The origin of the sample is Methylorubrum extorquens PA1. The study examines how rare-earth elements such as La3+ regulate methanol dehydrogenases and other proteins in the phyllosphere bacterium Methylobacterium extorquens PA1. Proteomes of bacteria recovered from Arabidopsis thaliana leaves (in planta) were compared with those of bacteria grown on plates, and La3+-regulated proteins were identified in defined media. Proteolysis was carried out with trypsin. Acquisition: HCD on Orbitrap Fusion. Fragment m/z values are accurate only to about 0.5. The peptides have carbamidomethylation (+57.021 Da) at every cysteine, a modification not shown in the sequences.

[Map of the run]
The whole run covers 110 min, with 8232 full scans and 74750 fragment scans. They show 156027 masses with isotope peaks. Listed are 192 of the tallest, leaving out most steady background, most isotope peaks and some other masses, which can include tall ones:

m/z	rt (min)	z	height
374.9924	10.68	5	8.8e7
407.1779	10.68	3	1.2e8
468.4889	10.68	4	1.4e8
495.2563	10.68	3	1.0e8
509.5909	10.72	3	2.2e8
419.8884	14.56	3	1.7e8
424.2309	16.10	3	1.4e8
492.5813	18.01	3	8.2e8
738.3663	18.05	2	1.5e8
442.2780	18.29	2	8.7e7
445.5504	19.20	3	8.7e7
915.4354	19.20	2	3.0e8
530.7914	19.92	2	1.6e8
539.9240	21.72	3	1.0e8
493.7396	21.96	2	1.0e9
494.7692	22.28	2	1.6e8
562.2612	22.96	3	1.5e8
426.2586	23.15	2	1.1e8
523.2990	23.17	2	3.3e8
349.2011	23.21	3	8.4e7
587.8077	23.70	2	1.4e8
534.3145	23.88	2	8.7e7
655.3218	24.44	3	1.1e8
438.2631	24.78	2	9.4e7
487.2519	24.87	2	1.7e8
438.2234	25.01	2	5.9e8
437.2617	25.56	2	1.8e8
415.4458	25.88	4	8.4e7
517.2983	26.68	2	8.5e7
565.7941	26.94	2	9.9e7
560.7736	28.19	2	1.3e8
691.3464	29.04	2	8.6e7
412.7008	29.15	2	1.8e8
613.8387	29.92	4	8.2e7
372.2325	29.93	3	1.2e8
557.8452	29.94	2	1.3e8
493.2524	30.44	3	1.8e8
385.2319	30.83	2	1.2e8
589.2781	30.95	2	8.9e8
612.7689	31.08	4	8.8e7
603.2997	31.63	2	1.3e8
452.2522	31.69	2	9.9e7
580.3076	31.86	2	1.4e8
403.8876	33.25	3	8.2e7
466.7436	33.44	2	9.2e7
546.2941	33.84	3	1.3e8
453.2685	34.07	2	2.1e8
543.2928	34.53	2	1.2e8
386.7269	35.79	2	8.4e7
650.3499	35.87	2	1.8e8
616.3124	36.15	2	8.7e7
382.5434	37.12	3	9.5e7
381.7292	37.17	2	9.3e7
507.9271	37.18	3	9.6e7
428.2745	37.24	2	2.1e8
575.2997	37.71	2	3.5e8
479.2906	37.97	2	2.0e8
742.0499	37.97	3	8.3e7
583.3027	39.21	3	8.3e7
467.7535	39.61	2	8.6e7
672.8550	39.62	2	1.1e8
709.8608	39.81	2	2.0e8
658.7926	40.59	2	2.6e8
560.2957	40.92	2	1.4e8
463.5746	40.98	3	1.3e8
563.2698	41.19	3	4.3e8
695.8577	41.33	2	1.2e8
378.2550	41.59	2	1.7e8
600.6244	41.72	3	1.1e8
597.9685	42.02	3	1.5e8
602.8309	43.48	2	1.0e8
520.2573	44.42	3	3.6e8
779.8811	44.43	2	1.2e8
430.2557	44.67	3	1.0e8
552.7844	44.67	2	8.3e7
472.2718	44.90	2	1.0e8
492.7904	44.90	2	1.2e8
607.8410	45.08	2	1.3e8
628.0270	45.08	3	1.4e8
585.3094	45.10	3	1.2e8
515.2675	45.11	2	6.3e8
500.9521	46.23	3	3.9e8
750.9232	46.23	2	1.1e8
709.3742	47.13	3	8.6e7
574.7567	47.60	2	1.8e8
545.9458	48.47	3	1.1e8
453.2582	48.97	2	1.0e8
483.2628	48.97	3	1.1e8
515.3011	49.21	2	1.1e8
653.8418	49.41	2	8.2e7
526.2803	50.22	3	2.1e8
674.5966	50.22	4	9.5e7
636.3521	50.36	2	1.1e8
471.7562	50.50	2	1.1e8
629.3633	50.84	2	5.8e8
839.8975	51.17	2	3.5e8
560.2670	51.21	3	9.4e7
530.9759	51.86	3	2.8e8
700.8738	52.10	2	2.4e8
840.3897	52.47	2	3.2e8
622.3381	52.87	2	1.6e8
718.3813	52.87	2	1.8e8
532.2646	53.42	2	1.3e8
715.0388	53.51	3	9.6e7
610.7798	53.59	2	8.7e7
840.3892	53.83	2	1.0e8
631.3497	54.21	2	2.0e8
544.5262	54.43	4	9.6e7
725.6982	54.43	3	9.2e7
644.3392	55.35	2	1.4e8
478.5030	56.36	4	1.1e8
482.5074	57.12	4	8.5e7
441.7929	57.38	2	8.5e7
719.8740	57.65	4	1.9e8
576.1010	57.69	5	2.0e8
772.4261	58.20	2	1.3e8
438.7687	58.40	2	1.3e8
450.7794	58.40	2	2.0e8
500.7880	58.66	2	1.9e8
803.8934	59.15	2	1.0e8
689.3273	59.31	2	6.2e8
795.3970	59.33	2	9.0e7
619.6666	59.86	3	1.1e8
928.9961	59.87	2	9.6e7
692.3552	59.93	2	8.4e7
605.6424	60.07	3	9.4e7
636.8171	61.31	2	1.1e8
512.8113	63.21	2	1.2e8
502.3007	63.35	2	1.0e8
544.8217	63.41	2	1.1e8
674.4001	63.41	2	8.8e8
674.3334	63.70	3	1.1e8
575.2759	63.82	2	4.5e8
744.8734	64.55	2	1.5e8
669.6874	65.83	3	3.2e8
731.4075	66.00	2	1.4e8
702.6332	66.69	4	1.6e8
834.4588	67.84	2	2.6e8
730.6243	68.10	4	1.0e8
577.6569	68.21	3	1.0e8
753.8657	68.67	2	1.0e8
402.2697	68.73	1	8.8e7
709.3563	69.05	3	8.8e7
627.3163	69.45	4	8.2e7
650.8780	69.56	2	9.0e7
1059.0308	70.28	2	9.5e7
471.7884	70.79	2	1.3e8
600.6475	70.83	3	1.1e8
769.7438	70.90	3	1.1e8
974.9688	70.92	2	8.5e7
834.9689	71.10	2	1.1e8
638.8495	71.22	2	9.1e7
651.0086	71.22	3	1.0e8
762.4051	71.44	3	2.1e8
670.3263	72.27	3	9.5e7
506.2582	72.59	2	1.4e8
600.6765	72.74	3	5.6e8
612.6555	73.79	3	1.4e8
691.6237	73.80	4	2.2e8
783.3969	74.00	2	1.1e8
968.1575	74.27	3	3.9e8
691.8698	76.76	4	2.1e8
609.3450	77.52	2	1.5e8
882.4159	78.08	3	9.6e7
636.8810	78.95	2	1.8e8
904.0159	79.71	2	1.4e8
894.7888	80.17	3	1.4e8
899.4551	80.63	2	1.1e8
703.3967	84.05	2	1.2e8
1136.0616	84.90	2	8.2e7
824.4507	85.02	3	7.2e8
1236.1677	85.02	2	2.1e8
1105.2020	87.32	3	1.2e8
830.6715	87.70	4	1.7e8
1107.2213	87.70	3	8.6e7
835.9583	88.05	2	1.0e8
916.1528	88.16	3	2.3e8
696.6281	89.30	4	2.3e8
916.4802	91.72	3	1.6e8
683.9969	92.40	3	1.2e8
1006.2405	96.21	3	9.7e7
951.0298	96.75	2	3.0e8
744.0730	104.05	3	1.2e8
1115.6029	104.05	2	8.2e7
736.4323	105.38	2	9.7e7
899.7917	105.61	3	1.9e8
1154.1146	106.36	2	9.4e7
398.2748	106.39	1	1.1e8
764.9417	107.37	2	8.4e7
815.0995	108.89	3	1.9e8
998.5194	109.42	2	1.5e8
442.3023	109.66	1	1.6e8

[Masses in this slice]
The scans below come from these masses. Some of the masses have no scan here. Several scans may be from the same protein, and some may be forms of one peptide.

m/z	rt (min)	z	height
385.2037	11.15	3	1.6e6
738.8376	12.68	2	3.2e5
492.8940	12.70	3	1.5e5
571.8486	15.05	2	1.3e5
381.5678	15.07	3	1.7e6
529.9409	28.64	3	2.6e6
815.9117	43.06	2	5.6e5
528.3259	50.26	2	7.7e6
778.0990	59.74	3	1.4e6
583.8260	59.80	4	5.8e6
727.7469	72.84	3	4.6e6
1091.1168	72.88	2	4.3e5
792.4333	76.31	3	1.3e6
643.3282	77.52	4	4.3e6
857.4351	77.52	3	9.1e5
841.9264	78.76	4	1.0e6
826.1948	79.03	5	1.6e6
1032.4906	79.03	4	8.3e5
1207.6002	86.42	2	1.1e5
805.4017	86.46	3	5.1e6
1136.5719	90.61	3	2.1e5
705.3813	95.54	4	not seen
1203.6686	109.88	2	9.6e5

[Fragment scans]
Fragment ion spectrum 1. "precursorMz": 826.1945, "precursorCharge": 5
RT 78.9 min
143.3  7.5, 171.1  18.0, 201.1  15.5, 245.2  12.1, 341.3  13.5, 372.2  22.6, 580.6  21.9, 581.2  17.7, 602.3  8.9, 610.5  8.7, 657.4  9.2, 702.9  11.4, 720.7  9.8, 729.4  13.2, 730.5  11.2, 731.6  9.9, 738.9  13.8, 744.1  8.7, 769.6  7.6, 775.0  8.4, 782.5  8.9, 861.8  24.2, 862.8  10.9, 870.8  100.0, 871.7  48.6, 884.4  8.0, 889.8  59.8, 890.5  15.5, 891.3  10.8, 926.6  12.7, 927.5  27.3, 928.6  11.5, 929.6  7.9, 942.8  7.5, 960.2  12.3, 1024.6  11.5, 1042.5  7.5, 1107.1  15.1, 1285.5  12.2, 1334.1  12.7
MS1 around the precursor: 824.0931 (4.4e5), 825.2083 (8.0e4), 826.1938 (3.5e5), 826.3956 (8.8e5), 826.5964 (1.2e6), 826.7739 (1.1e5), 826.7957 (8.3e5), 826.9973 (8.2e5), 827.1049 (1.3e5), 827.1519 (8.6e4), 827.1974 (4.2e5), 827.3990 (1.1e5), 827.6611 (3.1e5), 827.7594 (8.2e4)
Annotated peaks:
341.3 y3
744.1 y14²⁺
870.8 y16²⁺
1042.5 y19²⁺
1285.5 y23²⁺
1334.1 y24²⁺
889.8 y24³⁺
171.1 b2
143.3 a2
Possible sequences: {"VAESDVEEGLTSDEPDLEEDLDPRPPVVTIMGHVDHGK": "60%"}

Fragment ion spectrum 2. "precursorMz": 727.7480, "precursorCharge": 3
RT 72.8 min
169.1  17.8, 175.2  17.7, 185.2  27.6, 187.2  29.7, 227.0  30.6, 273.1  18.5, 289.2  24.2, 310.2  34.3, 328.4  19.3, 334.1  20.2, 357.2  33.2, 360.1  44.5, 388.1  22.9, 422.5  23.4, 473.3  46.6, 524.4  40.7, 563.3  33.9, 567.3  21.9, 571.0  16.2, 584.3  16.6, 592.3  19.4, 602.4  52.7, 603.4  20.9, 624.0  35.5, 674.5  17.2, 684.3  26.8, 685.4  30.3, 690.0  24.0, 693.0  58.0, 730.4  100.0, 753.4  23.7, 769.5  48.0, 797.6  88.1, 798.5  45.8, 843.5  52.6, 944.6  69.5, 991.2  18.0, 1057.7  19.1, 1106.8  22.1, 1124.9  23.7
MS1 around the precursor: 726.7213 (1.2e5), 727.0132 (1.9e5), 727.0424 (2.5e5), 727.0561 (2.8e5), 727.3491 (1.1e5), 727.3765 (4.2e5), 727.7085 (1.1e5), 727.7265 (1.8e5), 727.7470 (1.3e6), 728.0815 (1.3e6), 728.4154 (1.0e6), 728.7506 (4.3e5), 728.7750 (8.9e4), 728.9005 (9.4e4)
Annotated peaks:
175.2 y1
289.2 y2
360.1 y3
473.3 y4
602.4 y5
730.4 y6
843.5 y7
422.5 y7²⁺
944.6 y8
1057.7 y9
693.0 y12²⁺
797.6 b7
1124.9 b10
563.3 b10²⁺
584.3 y5-H2O
571.0 y10-H2O²⁺
185.2 a2 or b3²⁺
603.4 y5 isotope
798.5 b7 isotope
Possible sequences: {"IVRDVTIPETITIQELANR": "99%"}

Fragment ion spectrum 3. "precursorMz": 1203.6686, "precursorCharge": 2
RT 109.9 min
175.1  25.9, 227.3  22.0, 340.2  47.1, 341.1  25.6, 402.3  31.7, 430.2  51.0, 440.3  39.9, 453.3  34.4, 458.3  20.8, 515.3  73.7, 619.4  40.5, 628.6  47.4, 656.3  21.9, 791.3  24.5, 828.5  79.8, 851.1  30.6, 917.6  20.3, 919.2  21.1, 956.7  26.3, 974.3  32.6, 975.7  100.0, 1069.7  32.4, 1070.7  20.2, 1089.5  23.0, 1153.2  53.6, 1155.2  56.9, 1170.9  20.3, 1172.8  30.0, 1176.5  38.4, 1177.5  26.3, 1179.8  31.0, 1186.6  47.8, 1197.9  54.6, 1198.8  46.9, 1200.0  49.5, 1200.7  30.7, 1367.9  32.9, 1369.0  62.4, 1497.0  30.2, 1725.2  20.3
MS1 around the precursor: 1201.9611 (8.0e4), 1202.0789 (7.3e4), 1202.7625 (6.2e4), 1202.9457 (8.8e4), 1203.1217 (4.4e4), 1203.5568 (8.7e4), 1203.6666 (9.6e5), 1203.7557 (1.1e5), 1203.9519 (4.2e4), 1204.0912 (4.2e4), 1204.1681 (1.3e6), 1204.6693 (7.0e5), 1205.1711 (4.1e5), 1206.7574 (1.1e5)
Annotated peaks:
175.1 y1
402.3 y3
515.3 y4
628.6 y5
828.5 y7
956.7 y8
1069.7 y9
1197.9 y10
1367.9 y12
1497.0 y13
1153.2 y21²⁺
458.3 b5
917.6 y16-H2O²⁺
440.3 b5-H2O
656.3 a7 or y11²⁺
1070.7 y9 isotope
1198.8 y10 isotope
Possible sequences: {"TGEGLPELLEGLQLQAEILNLR": "99%"}

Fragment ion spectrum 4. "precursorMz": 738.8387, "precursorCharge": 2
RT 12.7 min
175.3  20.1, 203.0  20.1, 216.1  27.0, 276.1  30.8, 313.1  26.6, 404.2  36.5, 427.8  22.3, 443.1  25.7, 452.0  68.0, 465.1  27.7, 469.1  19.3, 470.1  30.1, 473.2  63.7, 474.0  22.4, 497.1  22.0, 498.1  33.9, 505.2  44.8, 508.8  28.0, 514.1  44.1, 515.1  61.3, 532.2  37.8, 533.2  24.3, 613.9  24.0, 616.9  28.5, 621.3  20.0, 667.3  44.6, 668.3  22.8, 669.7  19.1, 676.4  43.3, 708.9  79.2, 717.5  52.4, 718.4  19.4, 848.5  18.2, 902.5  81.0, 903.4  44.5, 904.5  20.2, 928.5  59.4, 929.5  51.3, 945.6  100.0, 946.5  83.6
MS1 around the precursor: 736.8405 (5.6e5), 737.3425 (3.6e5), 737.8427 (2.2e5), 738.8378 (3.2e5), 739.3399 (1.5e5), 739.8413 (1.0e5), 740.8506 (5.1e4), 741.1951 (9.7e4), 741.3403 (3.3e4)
Annotated peaks:
175.3 y1
404.2 y3
505.2 y4
676.4 y5
848.5 y7
945.6 y8
473.2 y8²⁺
203.0 b2
532.2 b5
514.1 b5-H2O
515.1 b5-NH3
276.1 y2 or a3
Possible sequences: {"SDTNNPGDK[Carbamyl]TQTR": "90%"}

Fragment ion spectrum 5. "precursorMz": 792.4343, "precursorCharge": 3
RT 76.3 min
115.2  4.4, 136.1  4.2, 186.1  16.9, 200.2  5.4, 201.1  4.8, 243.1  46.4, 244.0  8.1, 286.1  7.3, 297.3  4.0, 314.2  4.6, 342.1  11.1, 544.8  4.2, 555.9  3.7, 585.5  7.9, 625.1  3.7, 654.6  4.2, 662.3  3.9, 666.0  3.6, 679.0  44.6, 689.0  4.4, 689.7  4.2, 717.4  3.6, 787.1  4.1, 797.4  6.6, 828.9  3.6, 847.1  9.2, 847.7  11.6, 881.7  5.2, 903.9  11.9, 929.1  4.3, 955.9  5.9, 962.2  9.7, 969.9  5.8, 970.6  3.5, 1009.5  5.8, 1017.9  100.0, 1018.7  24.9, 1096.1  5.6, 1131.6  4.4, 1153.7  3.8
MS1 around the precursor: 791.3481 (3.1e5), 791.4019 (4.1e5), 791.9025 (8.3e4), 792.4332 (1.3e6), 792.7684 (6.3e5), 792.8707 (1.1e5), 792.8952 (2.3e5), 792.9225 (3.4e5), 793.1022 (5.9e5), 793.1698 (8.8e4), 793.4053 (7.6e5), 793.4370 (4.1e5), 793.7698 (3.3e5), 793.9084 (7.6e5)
Annotated peaks:
585.5 y5
797.4 y7
1153.7 y10
847.1 y15²⁺
903.9 y16²⁺
1017.9 y18²⁺
679.0 y18³⁺
115.2 b1
186.1 b2
243.1 b3
342.1 b4
Possible sequences: {"[Carbamyl]-AAGVPMIIAINKIDKPDANPQR": "40%"}

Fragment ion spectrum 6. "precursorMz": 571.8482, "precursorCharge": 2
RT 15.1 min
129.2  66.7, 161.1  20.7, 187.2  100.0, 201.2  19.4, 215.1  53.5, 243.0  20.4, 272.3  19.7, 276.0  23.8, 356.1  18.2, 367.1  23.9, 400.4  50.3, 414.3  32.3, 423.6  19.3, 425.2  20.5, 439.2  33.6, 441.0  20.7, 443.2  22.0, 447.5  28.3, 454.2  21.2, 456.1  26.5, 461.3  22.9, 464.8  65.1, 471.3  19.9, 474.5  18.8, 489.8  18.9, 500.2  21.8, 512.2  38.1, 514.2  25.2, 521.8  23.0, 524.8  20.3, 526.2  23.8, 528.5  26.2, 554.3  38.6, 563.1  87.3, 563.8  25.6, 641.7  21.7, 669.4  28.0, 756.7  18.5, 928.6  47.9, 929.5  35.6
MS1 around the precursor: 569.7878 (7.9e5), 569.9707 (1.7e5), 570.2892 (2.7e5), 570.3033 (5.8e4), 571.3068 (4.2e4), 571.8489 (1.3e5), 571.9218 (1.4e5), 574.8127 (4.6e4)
Annotated peaks:
272.3 y2
400.4 y3
528.5 y4
641.7 y5
756.7 y6
414.3 y7²⁺
928.6 y8
464.8 y8²⁺
215.1 b2
187.2 a2
563.1 p-H2O²⁺
929.5 y8 isotope
Possible sequences: {"TITADIKKPR": "99%"}

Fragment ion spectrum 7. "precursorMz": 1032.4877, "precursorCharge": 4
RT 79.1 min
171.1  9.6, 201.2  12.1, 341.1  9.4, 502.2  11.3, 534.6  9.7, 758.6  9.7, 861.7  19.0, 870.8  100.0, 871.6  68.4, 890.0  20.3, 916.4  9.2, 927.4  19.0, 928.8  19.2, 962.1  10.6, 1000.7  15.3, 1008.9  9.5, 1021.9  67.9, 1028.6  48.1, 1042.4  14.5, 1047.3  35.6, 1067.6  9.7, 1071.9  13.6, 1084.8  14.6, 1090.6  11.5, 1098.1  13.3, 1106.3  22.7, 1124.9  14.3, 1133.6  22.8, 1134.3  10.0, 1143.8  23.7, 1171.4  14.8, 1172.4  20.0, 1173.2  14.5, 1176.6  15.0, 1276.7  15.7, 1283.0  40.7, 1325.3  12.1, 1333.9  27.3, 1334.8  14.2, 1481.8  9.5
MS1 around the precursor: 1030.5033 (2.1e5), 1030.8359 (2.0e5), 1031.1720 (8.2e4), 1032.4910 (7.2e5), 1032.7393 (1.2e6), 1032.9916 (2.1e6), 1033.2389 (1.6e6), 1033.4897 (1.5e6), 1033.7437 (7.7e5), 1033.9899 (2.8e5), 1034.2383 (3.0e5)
Annotated peaks:
341.1 y3
870.8 y16²⁺
1042.4 y19²⁺
1171.4 y21²⁺
1333.9 y24²⁺
1090.6 y30³⁺
1133.6 y31³⁺
171.1 b2
502.2 b5
916.4 b9
1176.6 y11-NH3 or y32³⁺
Possible sequences: {"VAESDVEEGLTSDEPDLEEDLDPRPPVVTIMGHVDHGK": "90%"}

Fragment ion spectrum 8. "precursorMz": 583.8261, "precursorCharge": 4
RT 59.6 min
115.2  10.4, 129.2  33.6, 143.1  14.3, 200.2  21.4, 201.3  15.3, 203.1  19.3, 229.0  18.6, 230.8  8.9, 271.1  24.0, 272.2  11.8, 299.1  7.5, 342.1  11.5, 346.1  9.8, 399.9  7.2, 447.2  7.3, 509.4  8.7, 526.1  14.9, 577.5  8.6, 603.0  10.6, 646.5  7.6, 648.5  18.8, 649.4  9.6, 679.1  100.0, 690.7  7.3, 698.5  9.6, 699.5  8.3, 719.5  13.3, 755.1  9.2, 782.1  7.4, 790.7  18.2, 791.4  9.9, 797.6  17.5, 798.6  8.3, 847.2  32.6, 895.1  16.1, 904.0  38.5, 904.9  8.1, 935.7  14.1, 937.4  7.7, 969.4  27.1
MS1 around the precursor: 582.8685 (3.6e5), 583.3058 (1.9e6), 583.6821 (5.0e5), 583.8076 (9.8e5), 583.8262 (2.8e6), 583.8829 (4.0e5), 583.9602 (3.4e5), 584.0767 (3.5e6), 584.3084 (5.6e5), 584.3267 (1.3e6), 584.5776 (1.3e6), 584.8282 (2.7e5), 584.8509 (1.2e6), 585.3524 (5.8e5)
Annotated peaks:
797.6 y7
698.5 y12²⁺
755.1 y13²⁺
790.7 y14²⁺
847.2 y15²⁺
904.0 y16²⁺
603.0 y16³⁺
969.4 y17²⁺
646.5 y17³⁺
679.1 y18³⁺
143.1 b2
200.2 b3
299.1 b4
509.4 b6-H2O
115.2 a2
798.6 y7 isotope
Possible sequences: {"AAGVPMIIAINKIDKPDANPQR": "99%"}

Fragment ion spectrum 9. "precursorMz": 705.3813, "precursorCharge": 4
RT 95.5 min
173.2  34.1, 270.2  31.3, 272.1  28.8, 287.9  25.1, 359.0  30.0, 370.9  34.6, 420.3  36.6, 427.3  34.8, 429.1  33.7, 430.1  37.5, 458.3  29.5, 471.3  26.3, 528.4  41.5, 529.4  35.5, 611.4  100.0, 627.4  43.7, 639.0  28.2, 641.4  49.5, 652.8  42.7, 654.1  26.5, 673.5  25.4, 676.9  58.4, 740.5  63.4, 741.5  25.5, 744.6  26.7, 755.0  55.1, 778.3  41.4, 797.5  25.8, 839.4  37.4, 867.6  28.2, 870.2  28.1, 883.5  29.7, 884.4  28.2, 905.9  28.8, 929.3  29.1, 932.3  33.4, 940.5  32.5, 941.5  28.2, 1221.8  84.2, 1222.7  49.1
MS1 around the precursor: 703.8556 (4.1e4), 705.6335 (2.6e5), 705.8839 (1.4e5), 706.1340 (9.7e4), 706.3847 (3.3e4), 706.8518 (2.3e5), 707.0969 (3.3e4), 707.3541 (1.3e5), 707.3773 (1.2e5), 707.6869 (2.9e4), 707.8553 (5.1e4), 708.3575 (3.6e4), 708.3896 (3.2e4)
Annotated peaks:
1221.8 y11
611.4 y11²⁺
676.9 y12²⁺
755.0 y14²⁺
870.2 y16²⁺
905.9 y17²⁺
797.5 y23³⁺
429.1 b4
528.4 b5
627.4 b6
740.5 b7
867.6 y25-H2O³⁺
173.2 a2
839.4 b8 or b17-H2O²⁺
741.5 b7 isotope
1222.7 y11 isotope
Possible sequences: {"VTDIVVIVVAADDGVMPQTVEAIQHAK": "90%"}

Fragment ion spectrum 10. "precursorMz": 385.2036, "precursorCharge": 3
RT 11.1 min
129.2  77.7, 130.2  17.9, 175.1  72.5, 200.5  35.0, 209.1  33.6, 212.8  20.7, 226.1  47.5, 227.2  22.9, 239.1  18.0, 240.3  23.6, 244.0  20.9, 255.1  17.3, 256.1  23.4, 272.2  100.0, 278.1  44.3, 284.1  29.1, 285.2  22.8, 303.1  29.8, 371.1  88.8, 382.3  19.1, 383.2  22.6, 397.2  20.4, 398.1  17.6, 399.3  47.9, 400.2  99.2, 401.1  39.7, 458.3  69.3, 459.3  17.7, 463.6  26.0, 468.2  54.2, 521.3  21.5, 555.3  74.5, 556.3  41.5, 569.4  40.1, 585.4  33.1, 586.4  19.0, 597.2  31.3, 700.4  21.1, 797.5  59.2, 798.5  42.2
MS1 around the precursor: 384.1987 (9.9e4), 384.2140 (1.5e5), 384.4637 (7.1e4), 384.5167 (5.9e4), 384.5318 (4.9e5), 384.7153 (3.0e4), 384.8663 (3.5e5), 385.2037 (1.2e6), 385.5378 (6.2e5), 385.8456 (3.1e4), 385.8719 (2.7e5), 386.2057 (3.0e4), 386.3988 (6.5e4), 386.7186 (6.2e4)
Annotated peaks:
175.1 y1
303.1 y2
400.2 y3
585.4 y5
700.4 y6
797.5 y7
399.3 y7²⁺
463.6 y8²⁺
569.4 b5
382.3 y3-H2O
383.2 y3-NH3
Possible sequences: {"IDKPDANPQR": "99%"}

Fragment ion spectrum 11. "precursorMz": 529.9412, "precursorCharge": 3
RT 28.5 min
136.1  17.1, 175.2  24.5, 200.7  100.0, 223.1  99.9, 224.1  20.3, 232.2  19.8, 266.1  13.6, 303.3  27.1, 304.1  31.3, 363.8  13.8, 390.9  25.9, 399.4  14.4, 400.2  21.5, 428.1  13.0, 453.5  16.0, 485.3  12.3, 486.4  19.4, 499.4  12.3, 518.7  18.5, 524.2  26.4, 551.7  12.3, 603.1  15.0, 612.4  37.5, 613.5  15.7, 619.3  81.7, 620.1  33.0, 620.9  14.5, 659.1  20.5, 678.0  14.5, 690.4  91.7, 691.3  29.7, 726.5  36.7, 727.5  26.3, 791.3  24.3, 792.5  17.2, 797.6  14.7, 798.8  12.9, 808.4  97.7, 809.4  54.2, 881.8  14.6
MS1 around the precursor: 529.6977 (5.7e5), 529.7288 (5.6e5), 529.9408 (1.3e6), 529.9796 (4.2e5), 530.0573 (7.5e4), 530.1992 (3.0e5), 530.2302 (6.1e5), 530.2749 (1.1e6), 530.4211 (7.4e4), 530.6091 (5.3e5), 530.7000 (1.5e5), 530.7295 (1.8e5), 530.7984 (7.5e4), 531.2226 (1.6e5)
Annotated peaks:
175.2 y1
304.1 y2
619.3 y5
690.4 y6
791.3 y7
612.4 b6
726.5 b7
363.8 b7²⁺
797.6 b8
399.4 b8²⁺
485.3 b10²⁺
613.5 b6 isotope
620.1 y5 isotope
691.3 y6 isotope
Possible sequences: {"GRLTIANATAGEEER": "99%"}

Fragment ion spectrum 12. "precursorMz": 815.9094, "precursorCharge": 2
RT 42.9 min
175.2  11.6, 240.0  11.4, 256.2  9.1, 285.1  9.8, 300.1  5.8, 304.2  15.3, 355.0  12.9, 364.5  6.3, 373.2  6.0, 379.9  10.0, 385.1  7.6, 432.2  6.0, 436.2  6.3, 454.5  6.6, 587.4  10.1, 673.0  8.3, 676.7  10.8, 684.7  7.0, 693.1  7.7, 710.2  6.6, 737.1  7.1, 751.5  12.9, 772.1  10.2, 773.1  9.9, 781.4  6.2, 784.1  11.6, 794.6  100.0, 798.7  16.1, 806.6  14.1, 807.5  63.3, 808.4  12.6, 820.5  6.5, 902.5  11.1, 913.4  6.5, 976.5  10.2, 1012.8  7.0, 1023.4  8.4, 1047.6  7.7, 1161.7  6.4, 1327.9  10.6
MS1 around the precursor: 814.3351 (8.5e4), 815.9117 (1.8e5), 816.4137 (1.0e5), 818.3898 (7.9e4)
Annotated peaks:
175.2 y1
304.2 y2
432.2 y8²⁺
976.5 y9
1047.6 y10
1012.8 b10
1327.9 b13
240.0 b2-NH3
454.5 b4-NH3
751.5 b7-H2O
913.4 a9
Possible sequences: {"[Carbamyl]-GRLTIANATAGEEER": "35%"}

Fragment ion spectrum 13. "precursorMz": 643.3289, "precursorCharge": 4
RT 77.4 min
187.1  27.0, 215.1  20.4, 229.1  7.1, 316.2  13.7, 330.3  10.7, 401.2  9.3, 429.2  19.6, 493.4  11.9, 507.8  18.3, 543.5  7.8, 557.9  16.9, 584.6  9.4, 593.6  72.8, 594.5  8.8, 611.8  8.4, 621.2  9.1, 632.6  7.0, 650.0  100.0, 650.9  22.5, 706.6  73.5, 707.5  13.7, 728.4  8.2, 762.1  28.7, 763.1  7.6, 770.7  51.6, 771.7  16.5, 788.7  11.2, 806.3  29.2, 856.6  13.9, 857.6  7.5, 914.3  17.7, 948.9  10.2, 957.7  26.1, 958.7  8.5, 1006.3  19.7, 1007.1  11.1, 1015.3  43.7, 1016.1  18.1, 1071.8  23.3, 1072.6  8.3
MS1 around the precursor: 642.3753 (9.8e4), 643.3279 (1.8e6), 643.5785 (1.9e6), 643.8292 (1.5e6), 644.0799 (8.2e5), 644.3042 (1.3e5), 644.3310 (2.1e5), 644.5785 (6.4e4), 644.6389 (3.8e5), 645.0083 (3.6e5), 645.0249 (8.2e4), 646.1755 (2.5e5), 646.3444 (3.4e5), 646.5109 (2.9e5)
Annotated peaks:
493.4 y8²⁺
557.9 y9²⁺
593.6 y10²⁺
650.0 y11²⁺
706.6 y12²⁺
770.7 y13²⁺
806.3 y14²⁺
957.7 y17²⁺
1015.3 y18²⁺
1071.8 y19²⁺
215.1 b2
330.3 b3
429.2 b4
187.1 a2
401.2 a4
856.6 y7 or y15²⁺
914.3 y16²⁺ or b17-H2O²⁺
Possible sequences: {"ITDVIDSDTAQLIAEEMGHTVRR": "99%"}

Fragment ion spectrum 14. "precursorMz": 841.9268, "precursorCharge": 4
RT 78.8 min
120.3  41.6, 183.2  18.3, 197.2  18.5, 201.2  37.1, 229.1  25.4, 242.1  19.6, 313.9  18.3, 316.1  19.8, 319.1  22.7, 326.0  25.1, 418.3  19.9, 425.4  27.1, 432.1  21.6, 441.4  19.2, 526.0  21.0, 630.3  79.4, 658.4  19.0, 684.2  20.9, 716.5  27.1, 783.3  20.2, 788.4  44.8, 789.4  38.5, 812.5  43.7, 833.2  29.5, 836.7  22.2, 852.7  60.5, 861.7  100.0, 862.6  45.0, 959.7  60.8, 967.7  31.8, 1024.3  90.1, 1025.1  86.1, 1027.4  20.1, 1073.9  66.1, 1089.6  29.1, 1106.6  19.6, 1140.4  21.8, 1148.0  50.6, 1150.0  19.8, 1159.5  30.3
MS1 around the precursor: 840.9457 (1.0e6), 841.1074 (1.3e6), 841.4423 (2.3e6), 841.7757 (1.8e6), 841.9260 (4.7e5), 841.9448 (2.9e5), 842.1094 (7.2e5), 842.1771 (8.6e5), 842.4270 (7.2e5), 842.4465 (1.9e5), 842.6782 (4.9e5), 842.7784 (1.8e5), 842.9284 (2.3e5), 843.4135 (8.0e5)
Annotated peaks:
418.3 y4
630.3 y6
316.1 y6²⁺
788.4 y8
1106.6 y11
526.0 b10²⁺
861.7 b17²⁺
959.7 b19²⁺
1024.3 b20²⁺
1073.9 b21²⁺
1089.6 y11-NH3
852.7 b17-H2O²⁺
658.4 a7
120.3 Imm-F
Possible sequences: {"ALIDDTGKHVPYAGPSVPVEVLGFNGTPDAGDR": "90%"}

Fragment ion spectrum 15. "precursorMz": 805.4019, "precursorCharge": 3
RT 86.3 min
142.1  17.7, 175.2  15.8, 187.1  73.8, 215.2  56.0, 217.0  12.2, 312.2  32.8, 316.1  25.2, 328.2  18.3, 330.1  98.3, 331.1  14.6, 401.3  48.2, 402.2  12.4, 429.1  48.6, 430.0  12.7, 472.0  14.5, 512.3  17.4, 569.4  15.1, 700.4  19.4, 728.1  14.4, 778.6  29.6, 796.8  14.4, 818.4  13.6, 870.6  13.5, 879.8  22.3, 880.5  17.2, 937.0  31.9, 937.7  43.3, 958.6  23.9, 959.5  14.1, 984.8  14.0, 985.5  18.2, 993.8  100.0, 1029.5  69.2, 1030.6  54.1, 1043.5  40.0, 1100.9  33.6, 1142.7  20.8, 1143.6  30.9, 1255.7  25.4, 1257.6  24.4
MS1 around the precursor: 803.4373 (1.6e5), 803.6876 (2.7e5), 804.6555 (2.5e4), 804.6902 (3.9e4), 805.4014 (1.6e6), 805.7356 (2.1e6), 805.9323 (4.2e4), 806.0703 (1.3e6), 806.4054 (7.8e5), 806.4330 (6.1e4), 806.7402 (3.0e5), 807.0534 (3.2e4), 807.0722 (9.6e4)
Against scan 13, the neutral mass is about 156.10 Da lighter. Recurring here: scan 13's b2 and b3. Shifted by that mass, divided by the ion's charge: scan 13's y14²⁺ to 728.1 (y13²⁺ here), y17²⁺ to 879.8 (y16²⁺ here), y18²⁺ to 937.0 (y17²⁺ here), y19²⁺ to 993.8 (y18²⁺ here).
Annotated peaks:
175.2 y1
512.3 y4
569.4 y5
700.4 y6
958.6 y8
1029.5 y9
1142.7 y10
1255.7 y11
728.1 y13²⁺
778.6 y14²⁺
879.8 y16²⁺
937.0 y17²⁺
993.8 y18²⁺
1100.9 y20²⁺
215.2 b2
330.1 b3
870.6 y16-H2O²⁺
312.2 b3-H2O
187.1 a2
401.3 a4
959.5 y8 isotope
1030.6 y9 isotope
Possible sequences: {"ITDVIDSDTAQLIAEEMGHTVR": "99%"}

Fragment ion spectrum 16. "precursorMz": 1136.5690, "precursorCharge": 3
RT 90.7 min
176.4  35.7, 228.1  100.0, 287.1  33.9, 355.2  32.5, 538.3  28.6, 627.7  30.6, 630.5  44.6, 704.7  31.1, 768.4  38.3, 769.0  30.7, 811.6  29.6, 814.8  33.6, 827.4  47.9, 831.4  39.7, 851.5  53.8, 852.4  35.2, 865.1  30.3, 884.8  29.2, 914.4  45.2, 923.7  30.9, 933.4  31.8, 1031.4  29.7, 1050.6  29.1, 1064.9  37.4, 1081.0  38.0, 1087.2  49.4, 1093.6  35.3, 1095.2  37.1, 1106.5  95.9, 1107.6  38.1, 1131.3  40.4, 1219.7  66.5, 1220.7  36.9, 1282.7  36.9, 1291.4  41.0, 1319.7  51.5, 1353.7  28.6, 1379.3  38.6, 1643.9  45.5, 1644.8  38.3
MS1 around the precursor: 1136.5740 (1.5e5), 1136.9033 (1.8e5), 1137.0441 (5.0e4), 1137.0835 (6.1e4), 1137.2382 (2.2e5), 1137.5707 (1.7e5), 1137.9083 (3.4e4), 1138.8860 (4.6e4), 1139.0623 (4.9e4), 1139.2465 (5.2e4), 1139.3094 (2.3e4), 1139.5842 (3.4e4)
Annotated peaks: -
Possible sequences: not identified

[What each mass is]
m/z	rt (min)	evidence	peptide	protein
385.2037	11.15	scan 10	IDKPDANPQR	infB
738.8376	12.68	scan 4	SDTNNPGDK[Carbamyl]TQTR	infB
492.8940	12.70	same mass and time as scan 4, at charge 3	SDTNNPGDK[Carbamyl]TQTR	infB
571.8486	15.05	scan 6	TITADIKKPR	infB
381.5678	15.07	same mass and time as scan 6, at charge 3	TITADIKKPR	infB
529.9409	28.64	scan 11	GRLTIANATAGEEER	infB
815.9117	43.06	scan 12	[Carbamyl]-GRLTIANATAGEEER (only a guess)	infB, if the peptide is right
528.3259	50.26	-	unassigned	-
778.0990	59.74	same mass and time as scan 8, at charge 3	AAGVPMIIAINKIDKPDANPQR	infB
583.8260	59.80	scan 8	AAGVPMIIAINKIDKPDANPQR	infB
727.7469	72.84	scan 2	IVRDVTIPETITIQELANR	infB
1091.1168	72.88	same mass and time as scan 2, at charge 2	IVRDVTIPETITIQELANR	infB
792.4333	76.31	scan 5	[Carbamyl]-AAGVPMIIAINKIDKPDANPQR (only a guess)	infB, if the peptide is right
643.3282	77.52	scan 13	ITDVIDSDTAQLIAEEMGHTVRR	infB
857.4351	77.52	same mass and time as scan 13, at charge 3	ITDVIDSDTAQLIAEEMGHTVRR	infB
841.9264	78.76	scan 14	ALIDDTGKHVPYAGPSVPVEVLGFNGTPDAGDR	infB
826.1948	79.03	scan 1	VAESDVEEGLTSDEPDLEEDLDPRPPVVTIMGHVDHGK (uncertain)	infB, if the peptide is right
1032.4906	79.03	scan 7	VAESDVEEGLTSDEPDLEEDLDPRPPVVTIMGHVDHGK	infB
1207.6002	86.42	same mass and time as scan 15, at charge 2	ITDVIDSDTAQLIAEEMGHTVR	infB
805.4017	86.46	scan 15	ITDVIDSDTAQLIAEEMGHTVR	infB
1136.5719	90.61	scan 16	unassigned	-
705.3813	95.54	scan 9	VTDIVVIVVAADDGVMPQTVEAIQHAK	infB
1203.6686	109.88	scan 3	TGEGLPELLEGLQLQAEILNLR	infB

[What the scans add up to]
- Scans 2, 3, 4, 6, 7, 8, 9, 10, 11, 13, 14 and 15: 12 peptides of Translation initiation factor IF-2 (infB, A0A2N9AQR3, Methylorubrum extorquens). These scans cover residues 2-14, 272-281, 361-375, 401-419, 440-500, 558-606, 634-655 and 705-737 of its 989 residues. Scans 1, 5 and 12 may belong here too.